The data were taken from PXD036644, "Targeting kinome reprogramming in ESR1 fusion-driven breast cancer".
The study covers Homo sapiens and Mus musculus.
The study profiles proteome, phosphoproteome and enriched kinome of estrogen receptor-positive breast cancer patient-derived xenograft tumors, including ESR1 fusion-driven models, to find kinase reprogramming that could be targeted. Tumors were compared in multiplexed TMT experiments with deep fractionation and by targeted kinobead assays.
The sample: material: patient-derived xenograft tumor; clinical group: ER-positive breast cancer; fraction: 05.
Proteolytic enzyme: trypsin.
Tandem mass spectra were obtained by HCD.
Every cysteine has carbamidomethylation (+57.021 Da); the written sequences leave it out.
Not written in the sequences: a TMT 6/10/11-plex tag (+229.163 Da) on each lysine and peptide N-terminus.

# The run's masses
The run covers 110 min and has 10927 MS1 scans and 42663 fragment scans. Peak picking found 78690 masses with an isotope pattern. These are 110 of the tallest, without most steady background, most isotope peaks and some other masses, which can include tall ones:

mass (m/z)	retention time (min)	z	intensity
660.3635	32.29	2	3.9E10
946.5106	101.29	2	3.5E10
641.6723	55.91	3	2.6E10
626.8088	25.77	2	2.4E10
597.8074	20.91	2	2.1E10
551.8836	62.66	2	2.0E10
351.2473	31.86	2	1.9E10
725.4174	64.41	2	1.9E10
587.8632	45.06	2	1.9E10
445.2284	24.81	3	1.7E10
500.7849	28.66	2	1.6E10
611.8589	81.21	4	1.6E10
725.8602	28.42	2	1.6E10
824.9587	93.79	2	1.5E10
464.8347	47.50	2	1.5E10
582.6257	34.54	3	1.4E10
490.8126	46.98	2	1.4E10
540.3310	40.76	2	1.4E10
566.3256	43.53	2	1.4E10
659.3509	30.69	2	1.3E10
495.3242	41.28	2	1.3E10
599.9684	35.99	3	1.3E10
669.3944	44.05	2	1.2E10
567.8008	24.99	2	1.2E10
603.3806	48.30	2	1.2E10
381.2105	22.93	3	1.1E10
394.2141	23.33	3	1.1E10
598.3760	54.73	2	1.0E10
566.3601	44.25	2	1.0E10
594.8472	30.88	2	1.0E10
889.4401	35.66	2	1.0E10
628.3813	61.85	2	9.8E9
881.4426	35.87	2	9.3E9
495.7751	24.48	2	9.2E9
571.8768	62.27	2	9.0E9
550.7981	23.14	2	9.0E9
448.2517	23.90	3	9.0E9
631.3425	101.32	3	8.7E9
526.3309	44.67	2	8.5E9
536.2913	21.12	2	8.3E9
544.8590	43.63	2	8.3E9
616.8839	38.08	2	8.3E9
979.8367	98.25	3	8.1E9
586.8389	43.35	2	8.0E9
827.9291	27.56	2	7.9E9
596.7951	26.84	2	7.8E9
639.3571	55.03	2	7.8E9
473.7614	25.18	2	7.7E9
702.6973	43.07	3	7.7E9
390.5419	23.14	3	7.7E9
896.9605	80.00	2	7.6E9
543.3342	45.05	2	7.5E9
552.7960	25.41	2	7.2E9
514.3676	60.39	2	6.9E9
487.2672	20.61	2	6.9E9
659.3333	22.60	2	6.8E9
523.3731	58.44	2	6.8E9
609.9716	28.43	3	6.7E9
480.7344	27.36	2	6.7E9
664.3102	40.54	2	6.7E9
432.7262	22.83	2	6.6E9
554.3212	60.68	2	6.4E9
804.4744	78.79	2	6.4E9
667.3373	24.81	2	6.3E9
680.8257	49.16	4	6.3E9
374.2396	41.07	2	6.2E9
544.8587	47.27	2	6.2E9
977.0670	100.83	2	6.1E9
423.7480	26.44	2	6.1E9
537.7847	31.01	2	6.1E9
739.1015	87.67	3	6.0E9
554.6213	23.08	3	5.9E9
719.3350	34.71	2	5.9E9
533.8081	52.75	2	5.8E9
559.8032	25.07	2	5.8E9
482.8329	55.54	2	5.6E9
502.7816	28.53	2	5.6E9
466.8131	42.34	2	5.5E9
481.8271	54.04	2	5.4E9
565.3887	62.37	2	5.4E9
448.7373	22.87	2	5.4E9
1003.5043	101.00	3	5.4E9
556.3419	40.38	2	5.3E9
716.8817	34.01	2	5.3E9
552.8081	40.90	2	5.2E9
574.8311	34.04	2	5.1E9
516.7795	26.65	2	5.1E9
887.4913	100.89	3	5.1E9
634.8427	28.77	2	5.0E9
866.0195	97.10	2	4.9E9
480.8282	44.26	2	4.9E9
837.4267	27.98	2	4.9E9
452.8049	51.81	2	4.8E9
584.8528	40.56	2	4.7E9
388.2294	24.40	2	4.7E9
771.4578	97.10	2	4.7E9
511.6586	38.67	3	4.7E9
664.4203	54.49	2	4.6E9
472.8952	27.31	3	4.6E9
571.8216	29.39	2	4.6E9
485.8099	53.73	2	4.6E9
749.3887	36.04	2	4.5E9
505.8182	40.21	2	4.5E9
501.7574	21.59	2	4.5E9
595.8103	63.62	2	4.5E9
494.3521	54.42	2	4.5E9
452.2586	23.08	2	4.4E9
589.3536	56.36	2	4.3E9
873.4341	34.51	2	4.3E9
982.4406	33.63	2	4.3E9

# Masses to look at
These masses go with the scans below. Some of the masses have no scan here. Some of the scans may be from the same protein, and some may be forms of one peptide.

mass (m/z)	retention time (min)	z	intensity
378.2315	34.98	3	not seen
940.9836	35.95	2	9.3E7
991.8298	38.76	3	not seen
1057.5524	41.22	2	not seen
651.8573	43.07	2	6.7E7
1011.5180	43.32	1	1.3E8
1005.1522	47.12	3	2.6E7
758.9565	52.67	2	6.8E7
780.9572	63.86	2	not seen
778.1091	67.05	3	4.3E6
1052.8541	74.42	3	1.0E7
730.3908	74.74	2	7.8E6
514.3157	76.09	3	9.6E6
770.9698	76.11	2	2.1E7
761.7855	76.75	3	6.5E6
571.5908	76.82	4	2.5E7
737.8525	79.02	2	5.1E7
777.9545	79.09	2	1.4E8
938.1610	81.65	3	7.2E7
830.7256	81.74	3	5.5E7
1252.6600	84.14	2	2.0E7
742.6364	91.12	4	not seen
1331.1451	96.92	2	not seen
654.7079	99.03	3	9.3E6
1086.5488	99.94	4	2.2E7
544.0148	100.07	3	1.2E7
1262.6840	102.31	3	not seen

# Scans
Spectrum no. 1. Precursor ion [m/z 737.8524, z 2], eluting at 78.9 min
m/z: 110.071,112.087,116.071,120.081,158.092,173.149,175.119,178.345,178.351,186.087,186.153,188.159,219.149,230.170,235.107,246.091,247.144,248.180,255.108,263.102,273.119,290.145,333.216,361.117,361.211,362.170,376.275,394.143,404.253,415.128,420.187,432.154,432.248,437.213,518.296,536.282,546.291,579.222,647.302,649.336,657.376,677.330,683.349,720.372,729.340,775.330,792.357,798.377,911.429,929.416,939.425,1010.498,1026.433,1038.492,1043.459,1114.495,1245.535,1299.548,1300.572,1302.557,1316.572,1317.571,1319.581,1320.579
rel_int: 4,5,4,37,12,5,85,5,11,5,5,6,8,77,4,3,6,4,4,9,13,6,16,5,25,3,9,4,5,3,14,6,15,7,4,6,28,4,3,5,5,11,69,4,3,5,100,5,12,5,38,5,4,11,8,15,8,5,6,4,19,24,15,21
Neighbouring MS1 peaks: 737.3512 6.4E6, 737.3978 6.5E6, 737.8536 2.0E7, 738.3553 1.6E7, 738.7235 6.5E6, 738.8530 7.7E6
Peptide: MANMDFVFDR, probability 0.99
From: Cap-specific mRNA (nucleoside-2'-O-)-methyltransferase 1 (CMTR1, Q8N1G2)
Identified fragments: 112.087 [imm(R-NH3)] | 120.081 [imm(F)] | 158.092 [y_1-NH3+] | 175.119 [y_1+] | 186.087 [int. AN] | 219.149 [int. FV-CO] | 230.170 [intact tag] | 235.107 [int. DF-CO] | 246.091 [int. NM] | 247.144 [int. FV] | 263.102 [int. DF] | 273.119 [y_2-NH3+] | 290.145 [y_2+] | 333.216 [a_1+] | 361.117 [int. NMD] | 361.211 [b_1+] | 362.170 [int. DFV] | 394.143 [int. MDF] | 404.253 [a_2+] | 420.187 [y_3-NH3+] | 432.154 [int. ANMD] | 432.248 [b_2+] | 437.213 [y_3+] | 518.296 [a_3+] | 536.282 [y_4+] | 546.291 [b_3+] | 649.336 [a_4+] | 677.330 [b_4+] | 683.349 [y_5+] | 729.340 [precursor-NH3++] | 775.330 [b_5-NH3+] | 792.357 [b_5+] | 798.377 [y_6+] | 911.429 [a_6+] | 929.416 [y_7+] | 939.425 [b_6+] | 1010.498 [a_7+] | 1026.433 [y_8-NH3+] | 1038.492 [b_7+] | 1043.459 [y_8+] | 1114.495 [y_9+]

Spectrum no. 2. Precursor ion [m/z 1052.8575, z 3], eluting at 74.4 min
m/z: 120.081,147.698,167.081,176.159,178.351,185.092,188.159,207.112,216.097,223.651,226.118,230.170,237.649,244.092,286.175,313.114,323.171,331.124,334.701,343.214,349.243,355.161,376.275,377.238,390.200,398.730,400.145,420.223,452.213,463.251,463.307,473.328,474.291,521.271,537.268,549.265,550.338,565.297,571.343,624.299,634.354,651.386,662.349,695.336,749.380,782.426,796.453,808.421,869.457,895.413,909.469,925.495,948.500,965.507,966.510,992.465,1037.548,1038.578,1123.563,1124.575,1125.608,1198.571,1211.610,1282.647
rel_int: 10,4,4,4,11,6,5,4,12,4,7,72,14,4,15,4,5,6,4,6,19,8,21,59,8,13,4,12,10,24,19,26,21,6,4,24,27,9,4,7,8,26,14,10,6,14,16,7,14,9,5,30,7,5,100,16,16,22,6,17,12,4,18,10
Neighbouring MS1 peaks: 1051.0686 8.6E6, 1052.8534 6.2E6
Peptide: FPPPQELSQDSFGSQASSAPSMTSSK, probability 0.99
From: AT-rich interactive domain-containing protein 1A (ARID1A, O14497)
Identified fragments: 120.081 [imm(F)] | 167.081 [int. PS-H2O] | 185.092 [int. PS] | 216.097 [int. SQ] | 226.118 [int. PQ] | 230.170 [intact tag] | 244.092 [int. QD] | 313.114 [int. SQD-H2O] | 323.171 [int. PPQ] | 331.124 [int. SQD] | 349.243 [a_1+] | 355.161 [int. PQE] | 376.275 [y_1+] | 377.238 [b_1+] | 420.223 [int. PPPQ] | 452.213 [int. PPQE] | 463.307 [y_2+] | 474.291 [b_2+] | 549.265 [int. PPPQE] | 550.338 [y_3+] | 565.297 [int. PPQEL] | 571.343 [b_3+] | 634.354 [y_4-NH3+] | 651.386 [y_4+] | 662.349 [int. PPPQEL] | 782.426 [y_5+] | 796.453 [b_5+] | 869.457 [y_6+] | 925.495 [b_6+] | 948.500 [y_7-H2O+] | 966.510 [y_7+] | 1037.548 [y_8+] | 1038.578 [b_7+] | 1124.575 [y_9+] | 1125.608 [b_8+] | 1211.610 [y_10+] | 1282.647 [y_11+]

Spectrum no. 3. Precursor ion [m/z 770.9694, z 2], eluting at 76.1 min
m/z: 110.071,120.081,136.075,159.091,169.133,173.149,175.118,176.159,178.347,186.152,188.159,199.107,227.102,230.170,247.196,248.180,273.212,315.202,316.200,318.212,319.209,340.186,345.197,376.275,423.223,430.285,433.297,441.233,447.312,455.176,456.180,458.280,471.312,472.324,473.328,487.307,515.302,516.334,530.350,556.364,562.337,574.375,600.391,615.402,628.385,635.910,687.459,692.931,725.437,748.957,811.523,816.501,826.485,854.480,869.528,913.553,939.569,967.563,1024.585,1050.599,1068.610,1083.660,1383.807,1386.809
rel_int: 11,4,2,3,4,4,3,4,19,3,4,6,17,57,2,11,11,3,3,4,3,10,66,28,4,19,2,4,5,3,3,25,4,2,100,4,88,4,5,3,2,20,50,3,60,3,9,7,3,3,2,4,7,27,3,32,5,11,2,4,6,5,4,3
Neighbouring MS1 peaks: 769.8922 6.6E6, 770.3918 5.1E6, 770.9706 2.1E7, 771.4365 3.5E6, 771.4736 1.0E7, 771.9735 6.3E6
Peptide: DIGLPEITPK, probability 0.99
From: Nuclear receptor coactivator 2 (NCOA2, Q15596)
Identified fragments: 199.107 [int. TP] | 227.102 [int. PE] | 230.170 [intact tag] | 340.186 [int. LPE] | 345.197 [b_1+] | 376.275 [y_1+] | 430.285 [a_2+] | 441.233 [int. PEIT] | 458.280 [b_2+] | 473.328 [y_2+] | 487.307 [a_3+] | 515.302 [b_3+] | 556.364 [y_3-H2O+] | 574.375 [y_3+] | 600.391 [a_4+] | 628.385 [b_4+] | 687.459 [y_4+] | 725.437 [b_5+] | 816.501 [y_5+] | 826.485 [a_6+] | 854.480 [b_6+] | 913.553 [y_6+] | 939.569 [a_7+] | 967.563 [b_7+] | 1050.599 [b_8-H2O+] | 1068.610 [b_8+] | 1083.660 [y_8+]

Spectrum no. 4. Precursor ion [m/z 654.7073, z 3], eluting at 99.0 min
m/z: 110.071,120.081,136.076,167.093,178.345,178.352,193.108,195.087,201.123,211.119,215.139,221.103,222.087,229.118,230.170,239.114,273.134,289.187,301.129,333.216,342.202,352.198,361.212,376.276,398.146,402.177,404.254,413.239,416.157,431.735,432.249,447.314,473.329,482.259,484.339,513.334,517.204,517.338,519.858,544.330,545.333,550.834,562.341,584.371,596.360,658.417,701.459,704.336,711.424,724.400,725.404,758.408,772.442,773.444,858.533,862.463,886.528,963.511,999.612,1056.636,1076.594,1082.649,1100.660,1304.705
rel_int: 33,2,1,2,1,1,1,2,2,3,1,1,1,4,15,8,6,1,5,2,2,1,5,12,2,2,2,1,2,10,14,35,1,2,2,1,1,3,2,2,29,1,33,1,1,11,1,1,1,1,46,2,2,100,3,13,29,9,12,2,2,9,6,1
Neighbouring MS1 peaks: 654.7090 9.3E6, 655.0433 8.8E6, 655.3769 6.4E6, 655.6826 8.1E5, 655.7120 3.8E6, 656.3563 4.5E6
Peptide: MAIIDILTHYDAK, probability 0.99
From: Phosphatidylinositol 5-phosphate 4-kinase type-2 alpha (PIP4K2A, P48426)
Identified fragments: 110.071 [imm(H)] | 136.076 [imm(Y)] | 201.123 [int. ID-CO] | 211.119 [int. TH-CO] | 215.139 [int. LT] | 221.103 [int. TH-H2O] | 229.118 [int. ID] | 230.170 [intact tag] | 239.114 [int. TH] | 273.134 [int. HY-CO] | 301.129 [int. HY] | 333.216 [a_1+] | 342.202 [int. IID] | 352.198 [int. LTH] | 361.212 [b_1+] | 376.276 [y_1+] | 402.177 [int. THY] | 404.254 [a_2+] | 413.239 [int. AIID] | 416.157 [int. HYD] | 431.735 [y_5++] | 432.249 [b_2+] | 447.314 [y_2+] | 482.259 [y_6++] | 517.204 [int. THYD] | 517.338 [a_3+] | 544.330 [y_3-H2O+] | 545.333 [b_3+] | 562.341 [y_3+] | 658.417 [b_4+] | 725.404 [y_4+] | 758.408 [b_11++] | 773.444 [b_5+] | 858.533 [a_6+] | 862.463 [y_5+] | 886.528 [b_6+] | 963.511 [y_6+] | 999.612 [b_7+] | 1076.594 [y_7+] | 1082.649 [b_8-H2O+] | 1100.660 [b_8+] | 1304.705 [y_9+]

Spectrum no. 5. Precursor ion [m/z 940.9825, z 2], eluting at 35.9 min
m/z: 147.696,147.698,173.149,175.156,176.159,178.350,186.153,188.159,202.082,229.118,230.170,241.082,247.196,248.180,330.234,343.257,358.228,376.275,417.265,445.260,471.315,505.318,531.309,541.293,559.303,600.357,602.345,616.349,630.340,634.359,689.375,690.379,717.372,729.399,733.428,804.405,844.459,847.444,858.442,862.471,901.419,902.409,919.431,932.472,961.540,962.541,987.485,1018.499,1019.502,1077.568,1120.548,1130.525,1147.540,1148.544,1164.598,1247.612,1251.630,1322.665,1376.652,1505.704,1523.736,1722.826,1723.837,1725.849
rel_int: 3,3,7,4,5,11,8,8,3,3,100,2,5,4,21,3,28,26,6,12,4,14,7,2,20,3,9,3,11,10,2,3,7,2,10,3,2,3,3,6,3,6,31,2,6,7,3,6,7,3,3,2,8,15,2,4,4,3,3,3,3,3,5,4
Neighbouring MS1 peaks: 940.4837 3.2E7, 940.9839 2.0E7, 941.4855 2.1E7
Peptide: QSNASSDVEVEEK at M+1, probability 0.90
From: PC4 and SFRS1-interacting protein (PSIP1, O75475)
Identified fragments: 202.082 [int. SN] | 229.118 [int. VE] | 230.170 [intact tag] | 330.234 [a_1+] | 358.228 [b_1+] | 376.275 [y_1+] | 417.265 [a_2+] | 445.260 [b_2+] | 505.318 [y_2+] | 531.309 [a_3+] | 541.293 [b_3-H2O+] | 559.303 [b_3+] | 602.345 [a_4+] | 616.349 [y_3-H2O+] | 630.340 [b_4+] | 634.359 [y_3+] | 689.375 [a_5+] | 690.379 [a_5+ isotope] | 717.372 [b_5+] | 733.428 [y_4+] | 804.405 [b_6+] | 844.459 [y_5-H2O+] | 862.471 [y_5+] | 901.419 [b_7-H2O+] | 902.409 [b_7-NH3+] | 919.431 [b_7+] | 961.540 [y_6+] | 962.541 [y_6+ isotope] | 1018.499 [b_8+] | 1019.502 [b_8+ isotope] | 1130.525 [b_9-NH3+] | 1147.540 [b_9+] | 1148.544 [b_9+ isotope] | 1505.704 [y_12-NH3+]

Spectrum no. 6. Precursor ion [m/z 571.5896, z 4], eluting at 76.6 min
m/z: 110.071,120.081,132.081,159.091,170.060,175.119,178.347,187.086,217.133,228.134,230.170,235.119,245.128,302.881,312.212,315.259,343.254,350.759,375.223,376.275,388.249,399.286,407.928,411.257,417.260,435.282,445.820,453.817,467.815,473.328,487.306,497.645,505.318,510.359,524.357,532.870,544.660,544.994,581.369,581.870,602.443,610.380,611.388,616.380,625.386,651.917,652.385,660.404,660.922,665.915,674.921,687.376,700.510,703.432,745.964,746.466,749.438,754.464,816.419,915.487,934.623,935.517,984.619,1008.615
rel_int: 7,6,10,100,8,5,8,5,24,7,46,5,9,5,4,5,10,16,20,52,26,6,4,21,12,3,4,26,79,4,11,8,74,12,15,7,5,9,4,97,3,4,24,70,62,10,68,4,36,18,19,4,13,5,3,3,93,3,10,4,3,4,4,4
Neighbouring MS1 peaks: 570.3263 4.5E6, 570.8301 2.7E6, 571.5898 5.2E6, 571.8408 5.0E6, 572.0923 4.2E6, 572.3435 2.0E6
Peptide: IKPHIDSVWPFEK, probability 0.99
From: Synaptic vesicle membrane protein VAT-1 homolog (VAT1, Q99536)
Identified fragments: 110.071 [imm(H)] | 120.081 [imm(F)] | 159.091 [imm(W)] | 217.133 [int. PF-CO] | 230.170 [intact tag] | 235.119 [int. PH] | 245.128 [int. PF] | 312.212 [b_4+++] | 315.259 [a_1+] | 343.254 [b_1+] | 350.759 [b_2++] | 375.223 [y_4++] | 376.275 [y_1+] | 388.249 [b_6+++] | 399.286 [b_3++] | 417.260 [b_7+++] | 467.815 [b_4++] | 487.306 [y_2-H2O+] | 505.318 [y_2+] | 524.357 [b_5++] | 544.660 [b_10+++] | 544.994 [b_10+++ isotope] | 581.870 [b_6++] | 616.380 [b_7-H2O++] | 625.386 [b_7++] | 652.385 [y_3+] | 665.915 [b_8-H2O++] | 674.921 [b_8++] | 700.510 [b_2+] | 749.438 [y_4+] | 934.623 [b_4+] | 935.517 [y_5+]

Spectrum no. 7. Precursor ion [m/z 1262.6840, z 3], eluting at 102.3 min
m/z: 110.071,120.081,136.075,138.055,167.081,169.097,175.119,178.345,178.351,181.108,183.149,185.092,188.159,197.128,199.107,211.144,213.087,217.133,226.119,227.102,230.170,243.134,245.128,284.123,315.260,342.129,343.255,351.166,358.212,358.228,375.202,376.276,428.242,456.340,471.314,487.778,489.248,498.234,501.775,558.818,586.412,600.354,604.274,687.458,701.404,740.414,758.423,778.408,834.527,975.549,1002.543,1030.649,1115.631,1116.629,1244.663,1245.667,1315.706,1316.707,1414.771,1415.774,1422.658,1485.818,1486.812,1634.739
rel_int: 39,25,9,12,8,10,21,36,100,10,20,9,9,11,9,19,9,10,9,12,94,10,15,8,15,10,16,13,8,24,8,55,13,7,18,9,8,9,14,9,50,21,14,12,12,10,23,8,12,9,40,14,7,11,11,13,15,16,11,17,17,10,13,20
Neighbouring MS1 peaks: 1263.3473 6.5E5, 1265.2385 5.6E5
Peptide: QIETGPFLEAVAHLPPFFDCLGSPVFTPIK, probability 0.99
From: Glycolipid transfer protein (Gltp, Q9JL62, Mus musculus)
Identified fragments: 110.071 [imm(H)] | 120.081 [imm(F)] | 230.170 [intact tag] | 358.212 [int. PFL] | 358.228 [b_1+] | 376.276 [y_1+] | 471.314 [b_2+] | 489.248 [int. PPFF] | 586.412 [y_3+] | 600.354 [b_3+] | 604.274 [int. PPFFD] | 687.458 [y_4+] | 701.404 [b_4+] | 740.414 [b_5-H2O+] | 758.423 [b_5+] | 834.527 [y_5+] | 1002.543 [b_7+] | 1030.649 [y_7+] | 1115.631 [b_8+] | 1244.663 [b_9+] | 1245.667 [b_9+ isotope] | 1315.706 [b_10+] | 1316.707 [b_10+ isotope] | 1414.771 [b_11+] | 1415.774 [b_11+ isotope] | 1485.818 [b_12+] | 1486.812 [b_12+ isotope]

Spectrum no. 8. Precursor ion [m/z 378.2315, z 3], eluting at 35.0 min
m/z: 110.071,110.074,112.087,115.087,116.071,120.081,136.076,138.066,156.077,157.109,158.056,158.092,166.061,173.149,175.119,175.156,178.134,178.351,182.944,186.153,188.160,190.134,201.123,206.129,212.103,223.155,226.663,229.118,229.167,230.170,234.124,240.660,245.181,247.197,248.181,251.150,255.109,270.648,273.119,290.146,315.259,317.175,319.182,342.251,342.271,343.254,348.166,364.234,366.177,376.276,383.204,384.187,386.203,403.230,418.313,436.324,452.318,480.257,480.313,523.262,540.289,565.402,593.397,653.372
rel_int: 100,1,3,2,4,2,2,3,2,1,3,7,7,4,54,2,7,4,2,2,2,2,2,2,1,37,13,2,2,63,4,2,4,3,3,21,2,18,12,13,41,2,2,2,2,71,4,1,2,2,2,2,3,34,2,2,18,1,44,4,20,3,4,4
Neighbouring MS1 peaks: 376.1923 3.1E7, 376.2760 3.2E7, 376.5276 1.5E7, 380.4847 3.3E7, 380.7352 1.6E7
Peptide: IHIHIDR, probability 0.99
From: 1-acyl-sn-glycerol-3-phosphate acyltransferase epsilon (AGPAT5, Q9NUQ2)
Identified fragments: 110.071 [imm(H)] | 112.087 [imm(R-NH3)] | 157.109 [y_1-H2O+] | 158.092 [y_1-NH3+] | 175.119 [y_1+] | 201.123 [int. ID-CO] | 223.155 [int. HI-CO] | 229.118 [int. ID] | 230.170 [intact tag] | 240.660 [b_2++] | 251.150 [int. HI] | 270.648 [y_4++] | 273.119 [y_2-NH3+] | 290.146 [y_2+] | 315.259 [a_1+] | 343.254 [b_1+] | 364.234 [int. IHI] | 366.177 [int. HID] | 386.203 [y_3-NH3+] | 403.230 [y_3+] | 452.318 [a_2+] | 480.313 [b_2+] | 523.262 [y_4-NH3+] | 540.289 [y_4+] | 565.402 [a_3+] | 593.397 [b_3+] | 653.372 [y_5+]

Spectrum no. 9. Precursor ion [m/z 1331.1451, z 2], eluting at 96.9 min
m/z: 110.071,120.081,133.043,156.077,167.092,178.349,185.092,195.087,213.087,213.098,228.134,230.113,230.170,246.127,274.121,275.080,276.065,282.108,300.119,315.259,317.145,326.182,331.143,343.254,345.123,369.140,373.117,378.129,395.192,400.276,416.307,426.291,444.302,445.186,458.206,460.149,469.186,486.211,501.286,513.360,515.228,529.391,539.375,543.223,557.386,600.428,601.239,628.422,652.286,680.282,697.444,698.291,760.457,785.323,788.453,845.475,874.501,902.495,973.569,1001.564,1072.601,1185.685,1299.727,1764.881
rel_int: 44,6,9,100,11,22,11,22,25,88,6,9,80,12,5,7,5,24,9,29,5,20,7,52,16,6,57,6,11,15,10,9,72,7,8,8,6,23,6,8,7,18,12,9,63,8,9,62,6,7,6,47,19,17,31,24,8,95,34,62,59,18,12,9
Peptide: LTLACGGVALNSFDDLSPDCLGH, probability 0.99
From: T-complex protein 1 subunit zeta (CCT6A, P40227)
Identified fragments: 110.071 [imm(H)] | 120.081 [imm(F)] | 133.043 [imm(C(cam))] | 156.077 [y_1+] | 185.092 [int. SP] | 195.087 [y_2-H2O+] | 213.087 [int. PD] | 213.098 [y_2+] | 228.134 [int. LN] | 230.170 [intact tag] | 246.127 [int. CL-CO] | 274.121 [int. CL] | 275.080 [int. CGG] | 276.065 [int. DC] | 282.108 [int. SPD-H2O] | 300.119 [int. SPD] | 315.259 [a_1+] | 326.182 [y_3+] | 331.143 [int. CLG] | 343.254 [b_1+] | 373.117 [int. PDC] | 378.129 [int. FDD] | 416.307 [a_2+] | 426.291 [b_2-H2O+] | 444.302 [b_2+] | 460.149 [int. SPDC] | 486.211 [y_4+] | 529.391 [a_3+] | 539.375 [b_3-H2O+] | 543.223 [int. PDCLG] | 557.386 [b_3+] | 600.428 [a_4+] | 601.239 [y_5+] | 628.422 [b_4+] | 680.282 [y_6-H2O+] | 698.291 [y_6+] | 760.457 [a_5+] | 785.323 [y_7+] | 788.453 [b_5+] | 845.475 [b_6+] | 874.501 [a_7+] | 902.495 [b_7+] | 973.569 [a_8+] | 1001.564 [b_8+] | 1072.601 [b_9+] | 1185.685 [b_10+] | 1299.727 [b_11+]

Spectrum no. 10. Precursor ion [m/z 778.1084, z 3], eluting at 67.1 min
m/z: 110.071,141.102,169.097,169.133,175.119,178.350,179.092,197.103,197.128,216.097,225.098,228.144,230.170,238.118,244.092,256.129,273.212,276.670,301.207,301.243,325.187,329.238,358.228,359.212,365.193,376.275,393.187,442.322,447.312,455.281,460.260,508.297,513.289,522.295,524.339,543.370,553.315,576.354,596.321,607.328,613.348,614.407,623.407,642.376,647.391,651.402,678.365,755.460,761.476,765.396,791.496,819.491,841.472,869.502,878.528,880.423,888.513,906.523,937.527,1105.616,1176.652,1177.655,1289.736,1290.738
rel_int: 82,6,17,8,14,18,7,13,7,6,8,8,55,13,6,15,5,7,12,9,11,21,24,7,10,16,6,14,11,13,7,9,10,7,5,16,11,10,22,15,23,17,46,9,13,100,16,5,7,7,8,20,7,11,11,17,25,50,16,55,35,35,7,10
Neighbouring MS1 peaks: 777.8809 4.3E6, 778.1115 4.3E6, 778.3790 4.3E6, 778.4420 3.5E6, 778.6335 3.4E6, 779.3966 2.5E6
Peptide: AGPPVPASHIAPAPVQPPMIR, probability 0.99
From: AT-rich interactive domain-containing protein 1A (ARID1A, O14497)
Identified fragments: 110.071 [imm(H)] | 141.102 [int. PA-CO] | 169.097 [int. PA] | 169.133 [int. PV-CO] | 175.119 [y_1+] | 197.103 [int. SH-CO] | 197.128 [int. PV] | 225.098 [int. SH] | 230.170 [intact tag] | 238.118 [int. PAS-H2O] | 256.129 [int. PAS] | 273.212 [a_1+] | 301.207 [b_1+] | 325.187 [int. PVQ] | 358.228 [b_2+] | 393.187 [int. PASH] | 455.281 [b_3+] | 513.289 [b_9-H2O++] | 522.295 [b_9++] | 553.315 [y_10++] | 596.321 [y_5-NH3+] | 613.348 [y_5+] | 623.407 [a_5+] | 651.402 [b_5+] | 791.496 [a_7+] | 819.491 [b_7+] | 878.528 [a_8+] | 888.513 [b_8-H2O+] | 906.523 [b_8+] | 937.527 [y_8+] | 1105.616 [y_10+] | 1176.652 [y_11+] | 1177.655 [y_11+ isotope] | 1289.736 [y_12+] | 1290.738 [y_12+ isotope]

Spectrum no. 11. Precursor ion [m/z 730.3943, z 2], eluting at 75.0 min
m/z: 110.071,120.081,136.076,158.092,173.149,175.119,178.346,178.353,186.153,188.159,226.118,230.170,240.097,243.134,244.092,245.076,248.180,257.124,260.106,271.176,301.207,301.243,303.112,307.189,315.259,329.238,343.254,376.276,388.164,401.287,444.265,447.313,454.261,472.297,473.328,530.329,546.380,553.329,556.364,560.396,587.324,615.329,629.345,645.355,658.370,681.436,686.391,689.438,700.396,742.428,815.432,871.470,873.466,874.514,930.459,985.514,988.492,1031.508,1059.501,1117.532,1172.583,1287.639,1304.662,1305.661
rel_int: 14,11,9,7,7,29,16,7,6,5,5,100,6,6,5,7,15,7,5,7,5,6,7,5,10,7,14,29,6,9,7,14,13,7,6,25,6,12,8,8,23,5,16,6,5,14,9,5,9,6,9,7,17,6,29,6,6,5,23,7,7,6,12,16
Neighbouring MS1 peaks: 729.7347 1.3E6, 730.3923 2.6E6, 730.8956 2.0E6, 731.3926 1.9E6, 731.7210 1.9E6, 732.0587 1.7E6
Peptide: LEDVEDELIR, probability 0.99
From: Probable ubiquitin carboxyl-terminal hydrolase MINDY-4 (MINDY4, Q4G0A6)
Identified fragments: 158.092 [y_1-NH3+] | 175.119 [y_1+] | 230.170 [intact tag] | 271.176 [y_2-NH3+] | 315.259 [a_1+] | 343.254 [b_1+] | 401.287 [y_3+] | 472.297 [b_2+] | 530.329 [y_4+] | 587.324 [b_3+] | 645.355 [y_5+] | 686.391 [b_4+] | 815.432 [b_5+] | 873.466 [y_7+] | 930.459 [b_6+] | 988.492 [y_8+] | 1031.508 [a_7+] | 1059.501 [b_7+] | 1117.532 [y_9+] | 1172.583 [b_8+]
Further peaks fit a co-eluting peptide: SHVFLSGM[+15.9949]GGLGLEIAK, charge 3, m/z 730.75; its peaks: 376.276 [y_1+] | 447.313 [y_2+] | 454.261 [b_2+] | 553.329 [b_3+] | 560.396 [y_3+] | 689.438 [y_4+] | 700.396 [b_4+]

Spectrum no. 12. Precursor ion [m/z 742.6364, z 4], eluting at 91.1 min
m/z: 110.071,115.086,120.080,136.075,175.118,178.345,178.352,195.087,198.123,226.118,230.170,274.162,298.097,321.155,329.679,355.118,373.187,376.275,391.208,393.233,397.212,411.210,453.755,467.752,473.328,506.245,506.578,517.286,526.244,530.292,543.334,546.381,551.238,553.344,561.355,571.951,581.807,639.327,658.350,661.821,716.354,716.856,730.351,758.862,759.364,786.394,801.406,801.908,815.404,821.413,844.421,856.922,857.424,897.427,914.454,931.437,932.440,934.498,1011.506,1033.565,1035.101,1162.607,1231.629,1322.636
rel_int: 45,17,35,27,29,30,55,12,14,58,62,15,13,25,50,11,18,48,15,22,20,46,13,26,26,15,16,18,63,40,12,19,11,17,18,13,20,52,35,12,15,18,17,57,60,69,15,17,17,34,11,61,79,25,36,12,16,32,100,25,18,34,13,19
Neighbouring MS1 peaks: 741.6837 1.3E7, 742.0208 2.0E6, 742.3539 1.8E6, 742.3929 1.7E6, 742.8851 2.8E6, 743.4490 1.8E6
Peptide: YHQYIVECHGITLLPQFLGMYR, probability 0.99
From: Phosphatidylinositol 5-phosphate 4-kinase type-2 alpha (PIP4K2A, P48426)
Identified fragments: 110.071 [imm(H)] | 120.080 [imm(F)] | 136.075 [imm(Y)] | 175.118 [y_1+] | 195.087 [int. HG] | 198.123 [int. PQ-CO] | 226.118 [int. PQ] | 230.170 [intact tag] | 298.097 [int. CH] | 321.155 [y_2-NH3+] | 329.679 [b_3++] | 355.118 [int. CHG] | 373.187 [int. PQF] | 393.233 [b_1+] | 411.210 [b_4++] | 467.752 [b_5++] | 506.245 [b_10+++] | 506.578 [b_10+++ isotope] | 517.286 [b_6++] | 526.244 [y_4+] | 530.292 [b_2+] | 581.807 [b_7++] | 639.327 [y_5+] | 658.350 [b_3+] | 661.821 [b_8++] | 730.351 [b_9++] | 758.862 [b_10++] | 759.364 [b_10++ isotope] | 786.394 [y_6+] | 815.404 [b_11++] | 821.413 [b_4+] | 856.922 [b_12-H2O++] | 857.424 [b_12-H2O++ isotope] | 897.427 [y_7-NH3+] | 914.454 [y_7+] | 934.498 [b_5+] | 1011.506 [y_8+] | 1033.565 [b_6+] | 1162.607 [b_7+] | 1322.636 [b_8+]

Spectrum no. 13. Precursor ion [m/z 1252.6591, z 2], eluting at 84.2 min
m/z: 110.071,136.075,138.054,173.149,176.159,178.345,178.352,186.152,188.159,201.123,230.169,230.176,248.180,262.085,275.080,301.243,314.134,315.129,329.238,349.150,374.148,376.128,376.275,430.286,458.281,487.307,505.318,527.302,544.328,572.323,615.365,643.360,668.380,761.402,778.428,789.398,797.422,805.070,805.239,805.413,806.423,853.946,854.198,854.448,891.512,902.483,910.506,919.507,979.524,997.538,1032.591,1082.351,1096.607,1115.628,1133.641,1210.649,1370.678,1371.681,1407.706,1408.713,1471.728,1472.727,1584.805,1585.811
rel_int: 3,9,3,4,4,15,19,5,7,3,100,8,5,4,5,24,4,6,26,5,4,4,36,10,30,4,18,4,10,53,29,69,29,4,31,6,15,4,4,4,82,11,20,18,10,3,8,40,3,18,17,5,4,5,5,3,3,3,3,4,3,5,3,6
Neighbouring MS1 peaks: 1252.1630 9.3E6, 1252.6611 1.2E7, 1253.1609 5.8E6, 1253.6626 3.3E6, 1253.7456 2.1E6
Peptide: VENAYILTCNVSLEYEK at M+1, probability 0.90
From: T-complex protein 1 subunit zeta (Cct6a, P80317, Mus musculus)
Identified fragments: 136.075 [imm(Y)] | 201.123 [int. SL] | 230.169 [intact tag] | 262.085 [int. TC] | 275.080 [int. CN] | 301.243 [a_1+] | 315.129 [int. ENA] | 329.238 [b_1+] | 349.150 [int. NAY] | 374.148 [int. CNV] | 376.128 [int. TCN] | 376.275 [y_1+] | 430.286 [a_2+] | 458.281 [b_2+] | 487.307 [y_2-H2O+] | 505.318 [y_2+] | 544.328 [a_3+] | 572.323 [b_3+] | 615.365 [a_4+] | 643.360 [b_4+] | 668.380 [y_3+] | 778.428 [a_5+] | 789.398 [b_5-NH3+] | 797.422 [y_4+] | 806.423 [b_5+] | 891.512 [a_6+] | 902.483 [b_6-NH3+] | 910.506 [y_5+] | 919.507 [b_6+] | 979.524 [y_6-H2O+] | 997.538 [y_6+] | 1032.591 [b_7+] | 1096.607 [y_7+] | 1115.628 [b_8-H2O+] | 1133.641 [b_8+] | 1210.649 [y_8+] | 1370.678 [y_9+] | 1371.681 [y_9+ isotope] | 1407.706 [b_10+] | 1408.713 [b_10+ isotope] | 1471.728 [y_10+] | 1472.727 [y_10+ isotope] | 1584.805 [y_11+] | 1585.811 [y_11+ isotope]

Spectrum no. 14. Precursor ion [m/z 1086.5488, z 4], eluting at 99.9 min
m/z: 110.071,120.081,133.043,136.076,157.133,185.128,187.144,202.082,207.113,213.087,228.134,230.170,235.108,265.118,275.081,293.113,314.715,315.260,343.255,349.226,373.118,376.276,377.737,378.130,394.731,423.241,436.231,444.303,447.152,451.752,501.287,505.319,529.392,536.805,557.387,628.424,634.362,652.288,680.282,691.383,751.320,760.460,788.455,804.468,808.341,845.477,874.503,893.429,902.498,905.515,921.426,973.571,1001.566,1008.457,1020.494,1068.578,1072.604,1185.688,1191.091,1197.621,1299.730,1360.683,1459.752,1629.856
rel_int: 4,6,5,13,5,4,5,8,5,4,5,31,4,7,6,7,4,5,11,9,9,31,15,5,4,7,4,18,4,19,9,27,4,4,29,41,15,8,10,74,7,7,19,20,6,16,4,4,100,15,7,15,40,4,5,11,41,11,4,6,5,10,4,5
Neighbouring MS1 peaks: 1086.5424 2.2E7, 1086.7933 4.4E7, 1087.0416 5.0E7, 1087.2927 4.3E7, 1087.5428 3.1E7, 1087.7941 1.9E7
Relative to scan 9, the neutral mass is about 1681.89 Da heavier. Shared peaks include scan 9's b_4+, b_5+, b_6+, b_7+, b_8+, b_9+, b_10+ and b_11+.
Peptide: LTLACGGVALNSFDDLSPDCLGHAGLVYEYTLGEEK, probability 0.99
From: T-complex protein 1 subunit zeta (CCT6A, P40227)
Identified fragments: 110.071 [imm(H)] | 120.081 [imm(F)] | 133.043 [imm(C(cam))] | 136.076 [imm(Y)] | 157.133 [int. LA-CO] | 185.128 [int. LA] | 202.082 [int. NS] | 207.113 [int. SF-CO] | 213.087 [int. PD] | 228.134 [int. LN] | 230.170 [intact tag] | 235.108 [int. SF] | 265.118 [int. YT] | 275.081 [int. CGG] | 293.113 [int. YE] | 315.260 [a_1+] | 343.255 [b_1+] | 373.118 [int. PDC] | 376.276 [y_1+] | 378.130 [int. FDD] | 444.303 [b_2+] | 505.319 [y_2+] | 529.392 [a_3+] | 557.387 [b_3+] | 628.424 [b_4+] | 634.362 [y_3+] | 680.282 [int. PDCLGH] | 691.383 [y_4+] | 760.460 [a_5+] | 788.455 [b_5+] | 804.468 [y_5+] | 845.477 [b_6+] | 874.503 [a_7+] | 902.498 [b_7+] | 905.515 [y_6+] | 973.571 [a_8+] | 1001.566 [b_8+] | 1068.578 [y_7+] | 1072.604 [b_9+] | 1185.688 [b_10+] | 1197.621 [y_8+] | 1299.730 [b_11+] | 1360.683 [y_9+] | 1459.752 [y_10+] | 1629.856 [y_12+]

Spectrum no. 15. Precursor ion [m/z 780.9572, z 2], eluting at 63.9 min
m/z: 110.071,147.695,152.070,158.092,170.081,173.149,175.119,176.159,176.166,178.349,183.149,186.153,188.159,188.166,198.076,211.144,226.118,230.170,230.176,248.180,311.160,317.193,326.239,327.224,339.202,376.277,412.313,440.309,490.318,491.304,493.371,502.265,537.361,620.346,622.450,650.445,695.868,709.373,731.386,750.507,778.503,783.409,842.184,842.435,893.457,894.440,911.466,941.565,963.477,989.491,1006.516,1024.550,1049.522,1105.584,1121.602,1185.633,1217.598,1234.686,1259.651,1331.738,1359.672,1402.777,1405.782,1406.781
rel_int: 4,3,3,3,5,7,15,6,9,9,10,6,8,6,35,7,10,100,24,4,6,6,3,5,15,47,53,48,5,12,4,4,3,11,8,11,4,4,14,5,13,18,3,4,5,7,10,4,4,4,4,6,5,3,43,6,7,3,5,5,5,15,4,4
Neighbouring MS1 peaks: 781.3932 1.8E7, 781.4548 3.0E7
Peptide: PLPLQYEDK, probability 0.99
From: Complement factor D (Cfd, P03953, Mus musculus)
Identified fragments: 183.149 [int. LP-CO] | 211.144 [int. LP] | 230.170 [intact tag] | 327.224 [b_1+] | 339.202 [int. PLQ] | 376.277 [y_1+] | 412.313 [a_2+] | 440.309 [b_2+] | 491.304 [y_2+] | 502.265 [int. PLQY] | 537.361 [b_3+] | 620.346 [y_3+] | 622.450 [a_4+] | 650.445 [b_4+] | 750.507 [a_5+] | 778.503 [b_5+] | 783.409 [y_4+] | 893.457 [y_5-H2O+] | 894.440 [y_5-NH3+] | 911.466 [y_5+] | 941.565 [b_6+] | 1024.550 [y_6+] | 1121.602 [y_7+] | 1185.633 [b_8+] | 1234.686 [y_8+]

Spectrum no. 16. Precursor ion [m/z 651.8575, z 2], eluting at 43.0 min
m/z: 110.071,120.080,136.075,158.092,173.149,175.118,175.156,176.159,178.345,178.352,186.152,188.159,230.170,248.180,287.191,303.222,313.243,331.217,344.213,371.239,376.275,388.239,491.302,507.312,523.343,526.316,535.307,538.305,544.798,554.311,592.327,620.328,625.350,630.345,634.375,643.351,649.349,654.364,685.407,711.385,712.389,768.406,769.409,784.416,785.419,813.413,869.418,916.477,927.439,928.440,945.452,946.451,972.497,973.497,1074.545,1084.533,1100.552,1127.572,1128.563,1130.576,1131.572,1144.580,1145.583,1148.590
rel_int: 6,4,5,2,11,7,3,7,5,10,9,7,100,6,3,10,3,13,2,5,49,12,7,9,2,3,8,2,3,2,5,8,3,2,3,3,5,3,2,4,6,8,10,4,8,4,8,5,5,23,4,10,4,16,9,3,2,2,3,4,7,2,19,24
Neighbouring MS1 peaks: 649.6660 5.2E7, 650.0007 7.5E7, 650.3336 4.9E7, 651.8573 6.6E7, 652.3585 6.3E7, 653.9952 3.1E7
Peptide: TGFGGYDK, probability 0.99
From: Synaptic vesicle membrane protein VAT-1 homolog (VAT1, Q99536)
Identified fragments: 120.080 [imm(F)] | 136.075 [imm(Y)] | 230.170 [intact tag] | 303.222 [a_1+] | 331.217 [b_1+] | 376.275 [y_1+] | 388.239 [b_2+] | 491.302 [y_2+] | 507.312 [a_3+] | 535.307 [b_3+] | 592.327 [b_4+] | 649.349 [b_5+] | 654.364 [y_3+] | 711.385 [y_4+] | 768.406 [y_5+] | 927.439 [b_7+] | 972.497 [y_7+]

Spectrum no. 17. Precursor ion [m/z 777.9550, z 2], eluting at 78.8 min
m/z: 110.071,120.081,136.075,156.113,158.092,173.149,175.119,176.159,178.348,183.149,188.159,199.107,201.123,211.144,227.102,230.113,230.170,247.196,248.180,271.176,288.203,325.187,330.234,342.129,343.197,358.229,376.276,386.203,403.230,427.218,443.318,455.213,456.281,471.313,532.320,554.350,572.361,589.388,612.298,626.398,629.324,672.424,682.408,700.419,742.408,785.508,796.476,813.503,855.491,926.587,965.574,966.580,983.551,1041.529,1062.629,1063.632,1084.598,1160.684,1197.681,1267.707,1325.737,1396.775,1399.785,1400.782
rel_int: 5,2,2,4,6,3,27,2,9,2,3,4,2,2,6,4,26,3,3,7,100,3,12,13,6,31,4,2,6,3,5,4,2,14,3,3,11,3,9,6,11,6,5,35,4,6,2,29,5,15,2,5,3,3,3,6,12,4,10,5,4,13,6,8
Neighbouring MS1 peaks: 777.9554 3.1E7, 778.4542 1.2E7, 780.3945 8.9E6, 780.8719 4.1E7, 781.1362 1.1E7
Peptide: QITQLLPEDLR, probability 0.99
From: 5'-deoxynucleotidase HDDC2 (HDDC2, Q7Z4H3)
Identified fragments: 158.092 [y_1-NH3+] | 175.119 [y_1+] | 183.149 [int. LP-CO] | 199.107 [int. PE-CO] | 211.144 [int. LP] | 227.102 [int. PE] | 230.113 [int. TQ] | 230.170 [intact tag] | 271.176 [y_2-NH3+] | 288.203 [y_2+] | 325.187 [int. ITQ-H2O] | 330.234 [a_1+] | 342.129 [int. PED] | 343.197 [int. ITQ] | 358.229 [b_1+] | 386.203 [y_3-NH3+] | 403.230 [y_3+] | 443.318 [a_2+] | 455.213 [int. LPED] | 456.281 [int. ITQL] | 471.313 [b_2+] | 554.350 [b_3-H2O+] | 572.361 [b_3+] | 612.298 [y_5-NH3+] | 629.324 [y_5+] | 672.424 [a_4+] | 682.408 [b_4-H2O+] | 700.419 [b_4+] | 742.408 [y_6+] | 785.508 [a_5+] | 796.476 [b_5-NH3+] | 813.503 [b_5+] | 855.491 [y_7+] | 926.587 [b_6+] | 983.551 [y_8+] | 1084.598 [y_9+] | 1197.681 [y_10+] | 1267.707 [b_9+]

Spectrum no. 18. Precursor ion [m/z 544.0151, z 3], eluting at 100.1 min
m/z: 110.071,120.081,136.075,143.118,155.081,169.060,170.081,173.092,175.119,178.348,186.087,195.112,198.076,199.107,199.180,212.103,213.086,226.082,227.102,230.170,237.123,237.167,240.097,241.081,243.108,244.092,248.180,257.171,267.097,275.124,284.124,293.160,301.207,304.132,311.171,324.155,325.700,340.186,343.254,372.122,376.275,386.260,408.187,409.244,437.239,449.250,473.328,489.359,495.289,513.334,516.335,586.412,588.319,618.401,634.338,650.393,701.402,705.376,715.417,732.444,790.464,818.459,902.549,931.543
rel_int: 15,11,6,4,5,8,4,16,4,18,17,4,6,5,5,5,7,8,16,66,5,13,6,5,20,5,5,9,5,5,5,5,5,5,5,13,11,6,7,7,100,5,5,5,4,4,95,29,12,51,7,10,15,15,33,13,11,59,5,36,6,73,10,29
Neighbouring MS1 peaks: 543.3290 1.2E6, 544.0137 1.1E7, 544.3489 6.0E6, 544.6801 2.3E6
Peptide: AFADALLIIPK, probability 0.99
From: T-complex protein 1 subunit zeta (CCT6A, P40227) (or a close relative)
Identified fragments: 120.081 [imm(F)] | 230.170 [intact tag] | 237.167 [y_2++] | 301.207 [b_1+] | 376.275 [y_1+] | 473.328 [y_2+] | 586.412 [y_3+] | 634.338 [b_4+] | 705.376 [b_5+] | 790.464 [a_6+] | 818.459 [b_6+] | 931.543 [b_7+]

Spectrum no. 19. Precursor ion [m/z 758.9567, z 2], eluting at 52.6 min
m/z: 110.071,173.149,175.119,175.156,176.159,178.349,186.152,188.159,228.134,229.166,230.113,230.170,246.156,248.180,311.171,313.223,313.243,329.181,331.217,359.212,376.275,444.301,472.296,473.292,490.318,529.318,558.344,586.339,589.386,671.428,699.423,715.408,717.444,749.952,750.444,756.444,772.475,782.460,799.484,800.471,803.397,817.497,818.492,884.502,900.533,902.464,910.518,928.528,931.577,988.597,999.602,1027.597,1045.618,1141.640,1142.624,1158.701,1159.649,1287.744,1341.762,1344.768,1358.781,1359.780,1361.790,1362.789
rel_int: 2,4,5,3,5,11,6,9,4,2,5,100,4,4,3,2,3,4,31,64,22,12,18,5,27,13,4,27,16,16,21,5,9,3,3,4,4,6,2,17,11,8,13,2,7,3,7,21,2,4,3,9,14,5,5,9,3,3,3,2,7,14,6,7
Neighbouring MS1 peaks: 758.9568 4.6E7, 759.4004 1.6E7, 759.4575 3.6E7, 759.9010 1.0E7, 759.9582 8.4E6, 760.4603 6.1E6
Peptide: EIGGLTQVNK, probability 0.99
From: AT-rich interactive domain-containing protein 1A (ARID1A, O14497)
Identified fragments: 228.134 [int. QV] | 230.113 [int. TQ] | 230.170 [intact tag] | 311.171 [int. TQV-H2O] | 329.181 [int. TQV] | 331.217 [a_1+] | 359.212 [b_1+] | 376.275 [y_1+] | 444.301 [a_2+] | 472.296 [b_2+] | 473.292 [y_2-NH3+] | 490.318 [y_2+] | 529.318 [b_3+] | 558.344 [a_4+] | 586.339 [b_4+] | 589.386 [y_3+] | 671.428 [a_5+] | 699.423 [b_5+] | 717.444 [y_4+] | 749.952 [precursor-H2O++] | 750.444 [precursor-NH3++] | 772.475 [a_6+] | 782.460 [b_6-H2O+] | 800.471 [b_6+] | 818.492 [y_5+] | 900.533 [a_7+] | 910.518 [b_7-H2O+] | 928.528 [b_7+] | 931.577 [y_6+] | 988.597 [y_7+] | 999.602 [a_8+] | 1027.597 [b_8+] | 1045.618 [y_8+] | 1141.640 [b_9+] | 1158.701 [y_9+]

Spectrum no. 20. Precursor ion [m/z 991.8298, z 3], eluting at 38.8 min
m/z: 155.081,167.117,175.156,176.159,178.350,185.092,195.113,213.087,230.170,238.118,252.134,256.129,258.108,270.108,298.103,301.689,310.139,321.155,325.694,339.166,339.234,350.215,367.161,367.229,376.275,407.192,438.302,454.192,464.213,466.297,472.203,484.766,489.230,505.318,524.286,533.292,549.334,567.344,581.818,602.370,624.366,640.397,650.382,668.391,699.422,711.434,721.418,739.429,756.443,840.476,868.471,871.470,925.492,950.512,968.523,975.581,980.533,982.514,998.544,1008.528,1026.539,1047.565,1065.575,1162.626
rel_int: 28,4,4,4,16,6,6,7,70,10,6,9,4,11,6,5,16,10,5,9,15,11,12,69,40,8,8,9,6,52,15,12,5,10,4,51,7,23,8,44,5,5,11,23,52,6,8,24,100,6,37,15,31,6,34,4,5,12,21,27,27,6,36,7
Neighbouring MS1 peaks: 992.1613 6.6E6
Peptide: HVTTAEGTPGTTDQEGPPPDGPPEK, probability 0.99
From: AT-rich interactive domain-containing protein 1A (ARID1A, O14497)
Identified fragments: 155.081 [int. PG] | 167.117 [int. PP-CO] | 185.092 [int. PD-CO] | 195.113 [int. PP] | 213.087 [int. PD] | 230.170 [intact tag] | 238.118 [int. GTP-H2O] | 252.134 [int. GPP] | 256.129 [int. GTP] | 258.108 [int. QE] | 270.108 [int. PDG] | 301.689 [y_3++] | 310.139 [int. PPD] | 325.694 [b_4-H2O++] | 339.234 [a_1+] | 350.215 [y_4++] | 367.161 [int. PPDG] | 367.229 [b_1+] | 376.275 [y_1+] | 407.192 [int. PPPD] | 438.302 [a_2+] | 464.213 [int. PPPDG] | 466.297 [b_2+] | 472.203 [int. PGTTD] | 484.766 [y_7++] | 505.318 [y_2+] | 524.286 [y_8-H2O++] | 533.292 [y_8++] | 549.334 [b_3-H2O+] | 567.344 [b_3+] | 581.818 [y_9++] | 602.370 [y_3+] | 640.397 [a_4+] | 650.382 [b_4-H2O+] | 668.391 [b_4+] | 699.422 [y_4+] | 711.434 [a_5+] | 721.418 [b_5-H2O+] | 739.429 [b_5+] | 756.443 [y_5+] | 840.476 [a_6+] | 868.471 [b_6+] | 871.470 [y_6+] | 925.492 [b_7+] | 950.512 [y_7-H2O+] | 968.523 [y_7+] | 998.544 [a_8+] | 1008.528 [b_8-H2O+] | 1026.539 [b_8+] | 1047.565 [y_8-H2O+] | 1065.575 [y_8+] | 1162.626 [y_9+]

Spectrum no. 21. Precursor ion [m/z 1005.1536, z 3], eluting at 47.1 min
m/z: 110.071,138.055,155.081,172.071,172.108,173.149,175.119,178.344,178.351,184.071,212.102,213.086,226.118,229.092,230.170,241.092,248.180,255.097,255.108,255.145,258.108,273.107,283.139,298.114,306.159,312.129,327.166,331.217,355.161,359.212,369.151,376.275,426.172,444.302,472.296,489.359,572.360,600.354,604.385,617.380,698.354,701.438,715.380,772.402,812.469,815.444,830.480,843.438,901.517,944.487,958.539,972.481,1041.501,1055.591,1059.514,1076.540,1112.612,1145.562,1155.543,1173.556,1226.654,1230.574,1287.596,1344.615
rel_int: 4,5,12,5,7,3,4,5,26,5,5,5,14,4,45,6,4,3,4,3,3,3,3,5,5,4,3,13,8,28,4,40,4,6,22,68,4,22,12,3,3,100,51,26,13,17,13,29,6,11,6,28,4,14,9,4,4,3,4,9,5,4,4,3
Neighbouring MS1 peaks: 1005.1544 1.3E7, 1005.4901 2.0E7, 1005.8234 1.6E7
Peptide: ELQDGAESNGGGGGGGAGSGGGPGAEPDLK, probability 0.99
From: AT-rich interactive domain-containing protein 1A (ARID1A, O14497)
Identified fragments: 155.081 [int. GP] | 172.071 [int. NG] | 212.102 [int. GGP] | 213.086 [int. PD] | 226.118 [int. PGA] | 229.092 [int. NGG] | 230.170 [intact tag] | 258.108 [int. GAE] | 283.139 [int. GPGA] | 331.217 [a_1+] | 355.161 [int. PGAE] | 359.212 [b_1+] | 376.275 [y_1+] | 444.302 [a_2+] | 472.296 [b_2+] | 489.359 [y_2+] | 572.360 [a_3+] | 600.354 [b_3+] | 604.385 [y_3+] | 698.354 [b_4-NH3+] | 701.438 [y_4+] | 715.380 [b_4+] | 772.402 [b_5+] | 812.469 [y_5-H2O+] | 815.444 [a_6+] | 830.480 [y_5+] | 843.438 [b_6+] | 901.517 [y_6+] | 944.487 [a_7+] | 958.539 [y_7+] | 972.481 [b_7+] | 1041.501 [b_8-H2O+] | 1055.591 [y_8+] | 1059.514 [b_8+] | 1112.612 [y_9+] | 1145.562 [a_9+] | 1155.543 [b_9-H2O+] | 1173.556 [b_9+] | 1226.654 [y_11+] | 1230.574 [b_10+] | 1287.596 [b_11+] | 1344.615 [b_12+]

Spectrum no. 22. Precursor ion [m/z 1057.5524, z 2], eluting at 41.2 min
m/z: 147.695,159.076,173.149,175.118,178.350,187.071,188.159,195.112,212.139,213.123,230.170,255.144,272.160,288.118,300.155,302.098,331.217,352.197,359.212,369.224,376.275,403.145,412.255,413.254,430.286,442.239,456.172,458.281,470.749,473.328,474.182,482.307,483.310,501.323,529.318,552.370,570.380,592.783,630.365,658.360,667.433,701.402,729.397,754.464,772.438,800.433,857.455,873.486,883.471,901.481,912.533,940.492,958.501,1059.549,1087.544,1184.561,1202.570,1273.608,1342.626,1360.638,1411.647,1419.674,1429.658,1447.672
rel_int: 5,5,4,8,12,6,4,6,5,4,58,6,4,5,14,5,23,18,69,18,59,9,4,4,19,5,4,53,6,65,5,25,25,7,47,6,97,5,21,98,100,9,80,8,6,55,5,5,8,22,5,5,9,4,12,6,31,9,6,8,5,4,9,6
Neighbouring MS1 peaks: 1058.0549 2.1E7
Peptide: EVAEAATGEDASSPPPK, probability 0.99
From: Synaptic vesicle membrane protein VAT-1 homolog (VAT1, Q99536)
Identified fragments: 159.076 [int. TG] | 187.071 [int. GE] | 195.112 [int. PP] | 230.170 [intact tag] | 288.118 [int. TGE] | 300.155 [int. VAE] | 302.098 [int. GED] | 331.217 [a_1+] | 359.212 [b_1+] | 376.275 [y_1+] | 403.145 [int. TGED] | 430.286 [a_2+] | 458.281 [b_2+] | 473.328 [y_2+] | 501.323 [a_3+] | 529.318 [b_3+] | 552.370 [y_3-H2O+] | 570.380 [y_3+] | 630.365 [a_4+] | 658.360 [b_4+] | 667.433 [y_4+] | 701.402 [a_5+] | 729.397 [b_5+] | 754.464 [y_5+] | 772.438 [a_6+] | 800.433 [b_6+] | 873.486 [a_7+] | 883.471 [b_7-H2O+] | 901.481 [b_7+] | 912.533 [y_7+] | 940.492 [b_8-H2O+] | 958.501 [b_8+] | 1059.549 [a_9+] | 1087.544 [b_9+] | 1184.561 [b_10-H2O+] | 1202.570 [b_10+] | 1273.608 [b_11+] | 1342.626 [b_12-H2O+] | 1360.638 [b_12+] | 1419.674 [a_13+] | 1429.658 [b_13-H2O+] | 1447.672 [b_13+]

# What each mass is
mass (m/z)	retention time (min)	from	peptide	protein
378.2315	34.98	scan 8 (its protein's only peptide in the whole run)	IHIHIDR	AGPAT5 (rests on one peptide)
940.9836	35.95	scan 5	QSNASSDVEVEEK at M+1	PSIP1
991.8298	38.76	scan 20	HVTTAEGTPGTTDQEGPPPDGPPEK	ARID1A
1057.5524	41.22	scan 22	EVAEAATGEDASSPPPK	VAT1
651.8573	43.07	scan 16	TGFGGYDK	VAT1
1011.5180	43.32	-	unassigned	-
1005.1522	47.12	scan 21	ELQDGAESNGGGGGGGAGSGGGPGAEPDLK	ARID1A
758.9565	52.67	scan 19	EIGGLTQVNK	ARID1A
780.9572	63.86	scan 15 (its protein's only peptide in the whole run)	PLPLQYEDK	Cfd (rests on one peptide)
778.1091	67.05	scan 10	AGPPVPASHIAPAPVQPPMIR	ARID1A
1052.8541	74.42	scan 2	FPPPQELSQDSFGSQASSAPSMTSSK	ARID1A
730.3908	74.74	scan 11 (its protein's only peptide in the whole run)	LEDVEDELIR	MINDY4 (rests on one peptide)
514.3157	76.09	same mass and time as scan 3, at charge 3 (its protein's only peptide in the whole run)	DIGLPEITPK	NCOA2 (rests on one peptide)
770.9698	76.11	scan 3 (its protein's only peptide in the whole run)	DIGLPEITPK	NCOA2 (rests on one peptide)
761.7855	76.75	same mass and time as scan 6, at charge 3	IKPHIDSVWPFEK	VAT1
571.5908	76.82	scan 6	IKPHIDSVWPFEK	VAT1
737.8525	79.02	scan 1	MANMDFVFDR	CMTR1
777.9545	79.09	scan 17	QITQLLPEDLR	HDDC2
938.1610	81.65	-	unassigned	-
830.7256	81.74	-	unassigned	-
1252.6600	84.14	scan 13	VENAYILTCNVSLEYEK at M+1	Cct6a
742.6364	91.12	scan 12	YHQYIVECHGITLLPQFLGMYR	PIP4K2A
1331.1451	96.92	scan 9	LTLACGGVALNSFDDLSPDCLGH	CCT6A
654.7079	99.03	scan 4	MAIIDILTHYDAK	PIP4K2A
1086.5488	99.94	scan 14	LTLACGGVALNSFDDLSPDCLGHAGLVYEYTLGEEK	CCT6A
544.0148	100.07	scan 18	AFADALLIIPK	CCT6A (or a close relative)
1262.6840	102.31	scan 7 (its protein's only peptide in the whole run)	QIETGPFLEAVAHLPPFFDCLGSPVFTPIK	Gltp (rests on one peptide)

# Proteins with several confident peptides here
- Scans 2, 10, 19, 20 and 21: 5 peptides of AT-rich interactive domain-containing protein 1A (ARID1A, O14497). These scans cover residues 72-101, 597-622, 1060-1069, 1616-1636 and 1881-1905 of its 2285 residues.
- Scans 4 and 12: 2 peptides of Phosphatidylinositol 5-phosphate 4-kinase type-2 alpha (PIP4K2A, P48426). These scans cover residues 162-183 and 355-367 of its 406 residues.
- Scans 6, 16 and 22: 3 peptides of Synaptic vesicle membrane protein VAT-1 homolog (VAT1, Q99536). These scans cover residues 6-22, 54-61 and 354-366 of its 393 residues.
- Scans 9, 14 and 18: 3 peptides of T-complex protein 1 subunit zeta (CCT6A, P40227). These scans cover residues 324-359 and 439-449 of its 531 residues. 1 of the peptides could also come from a close relative.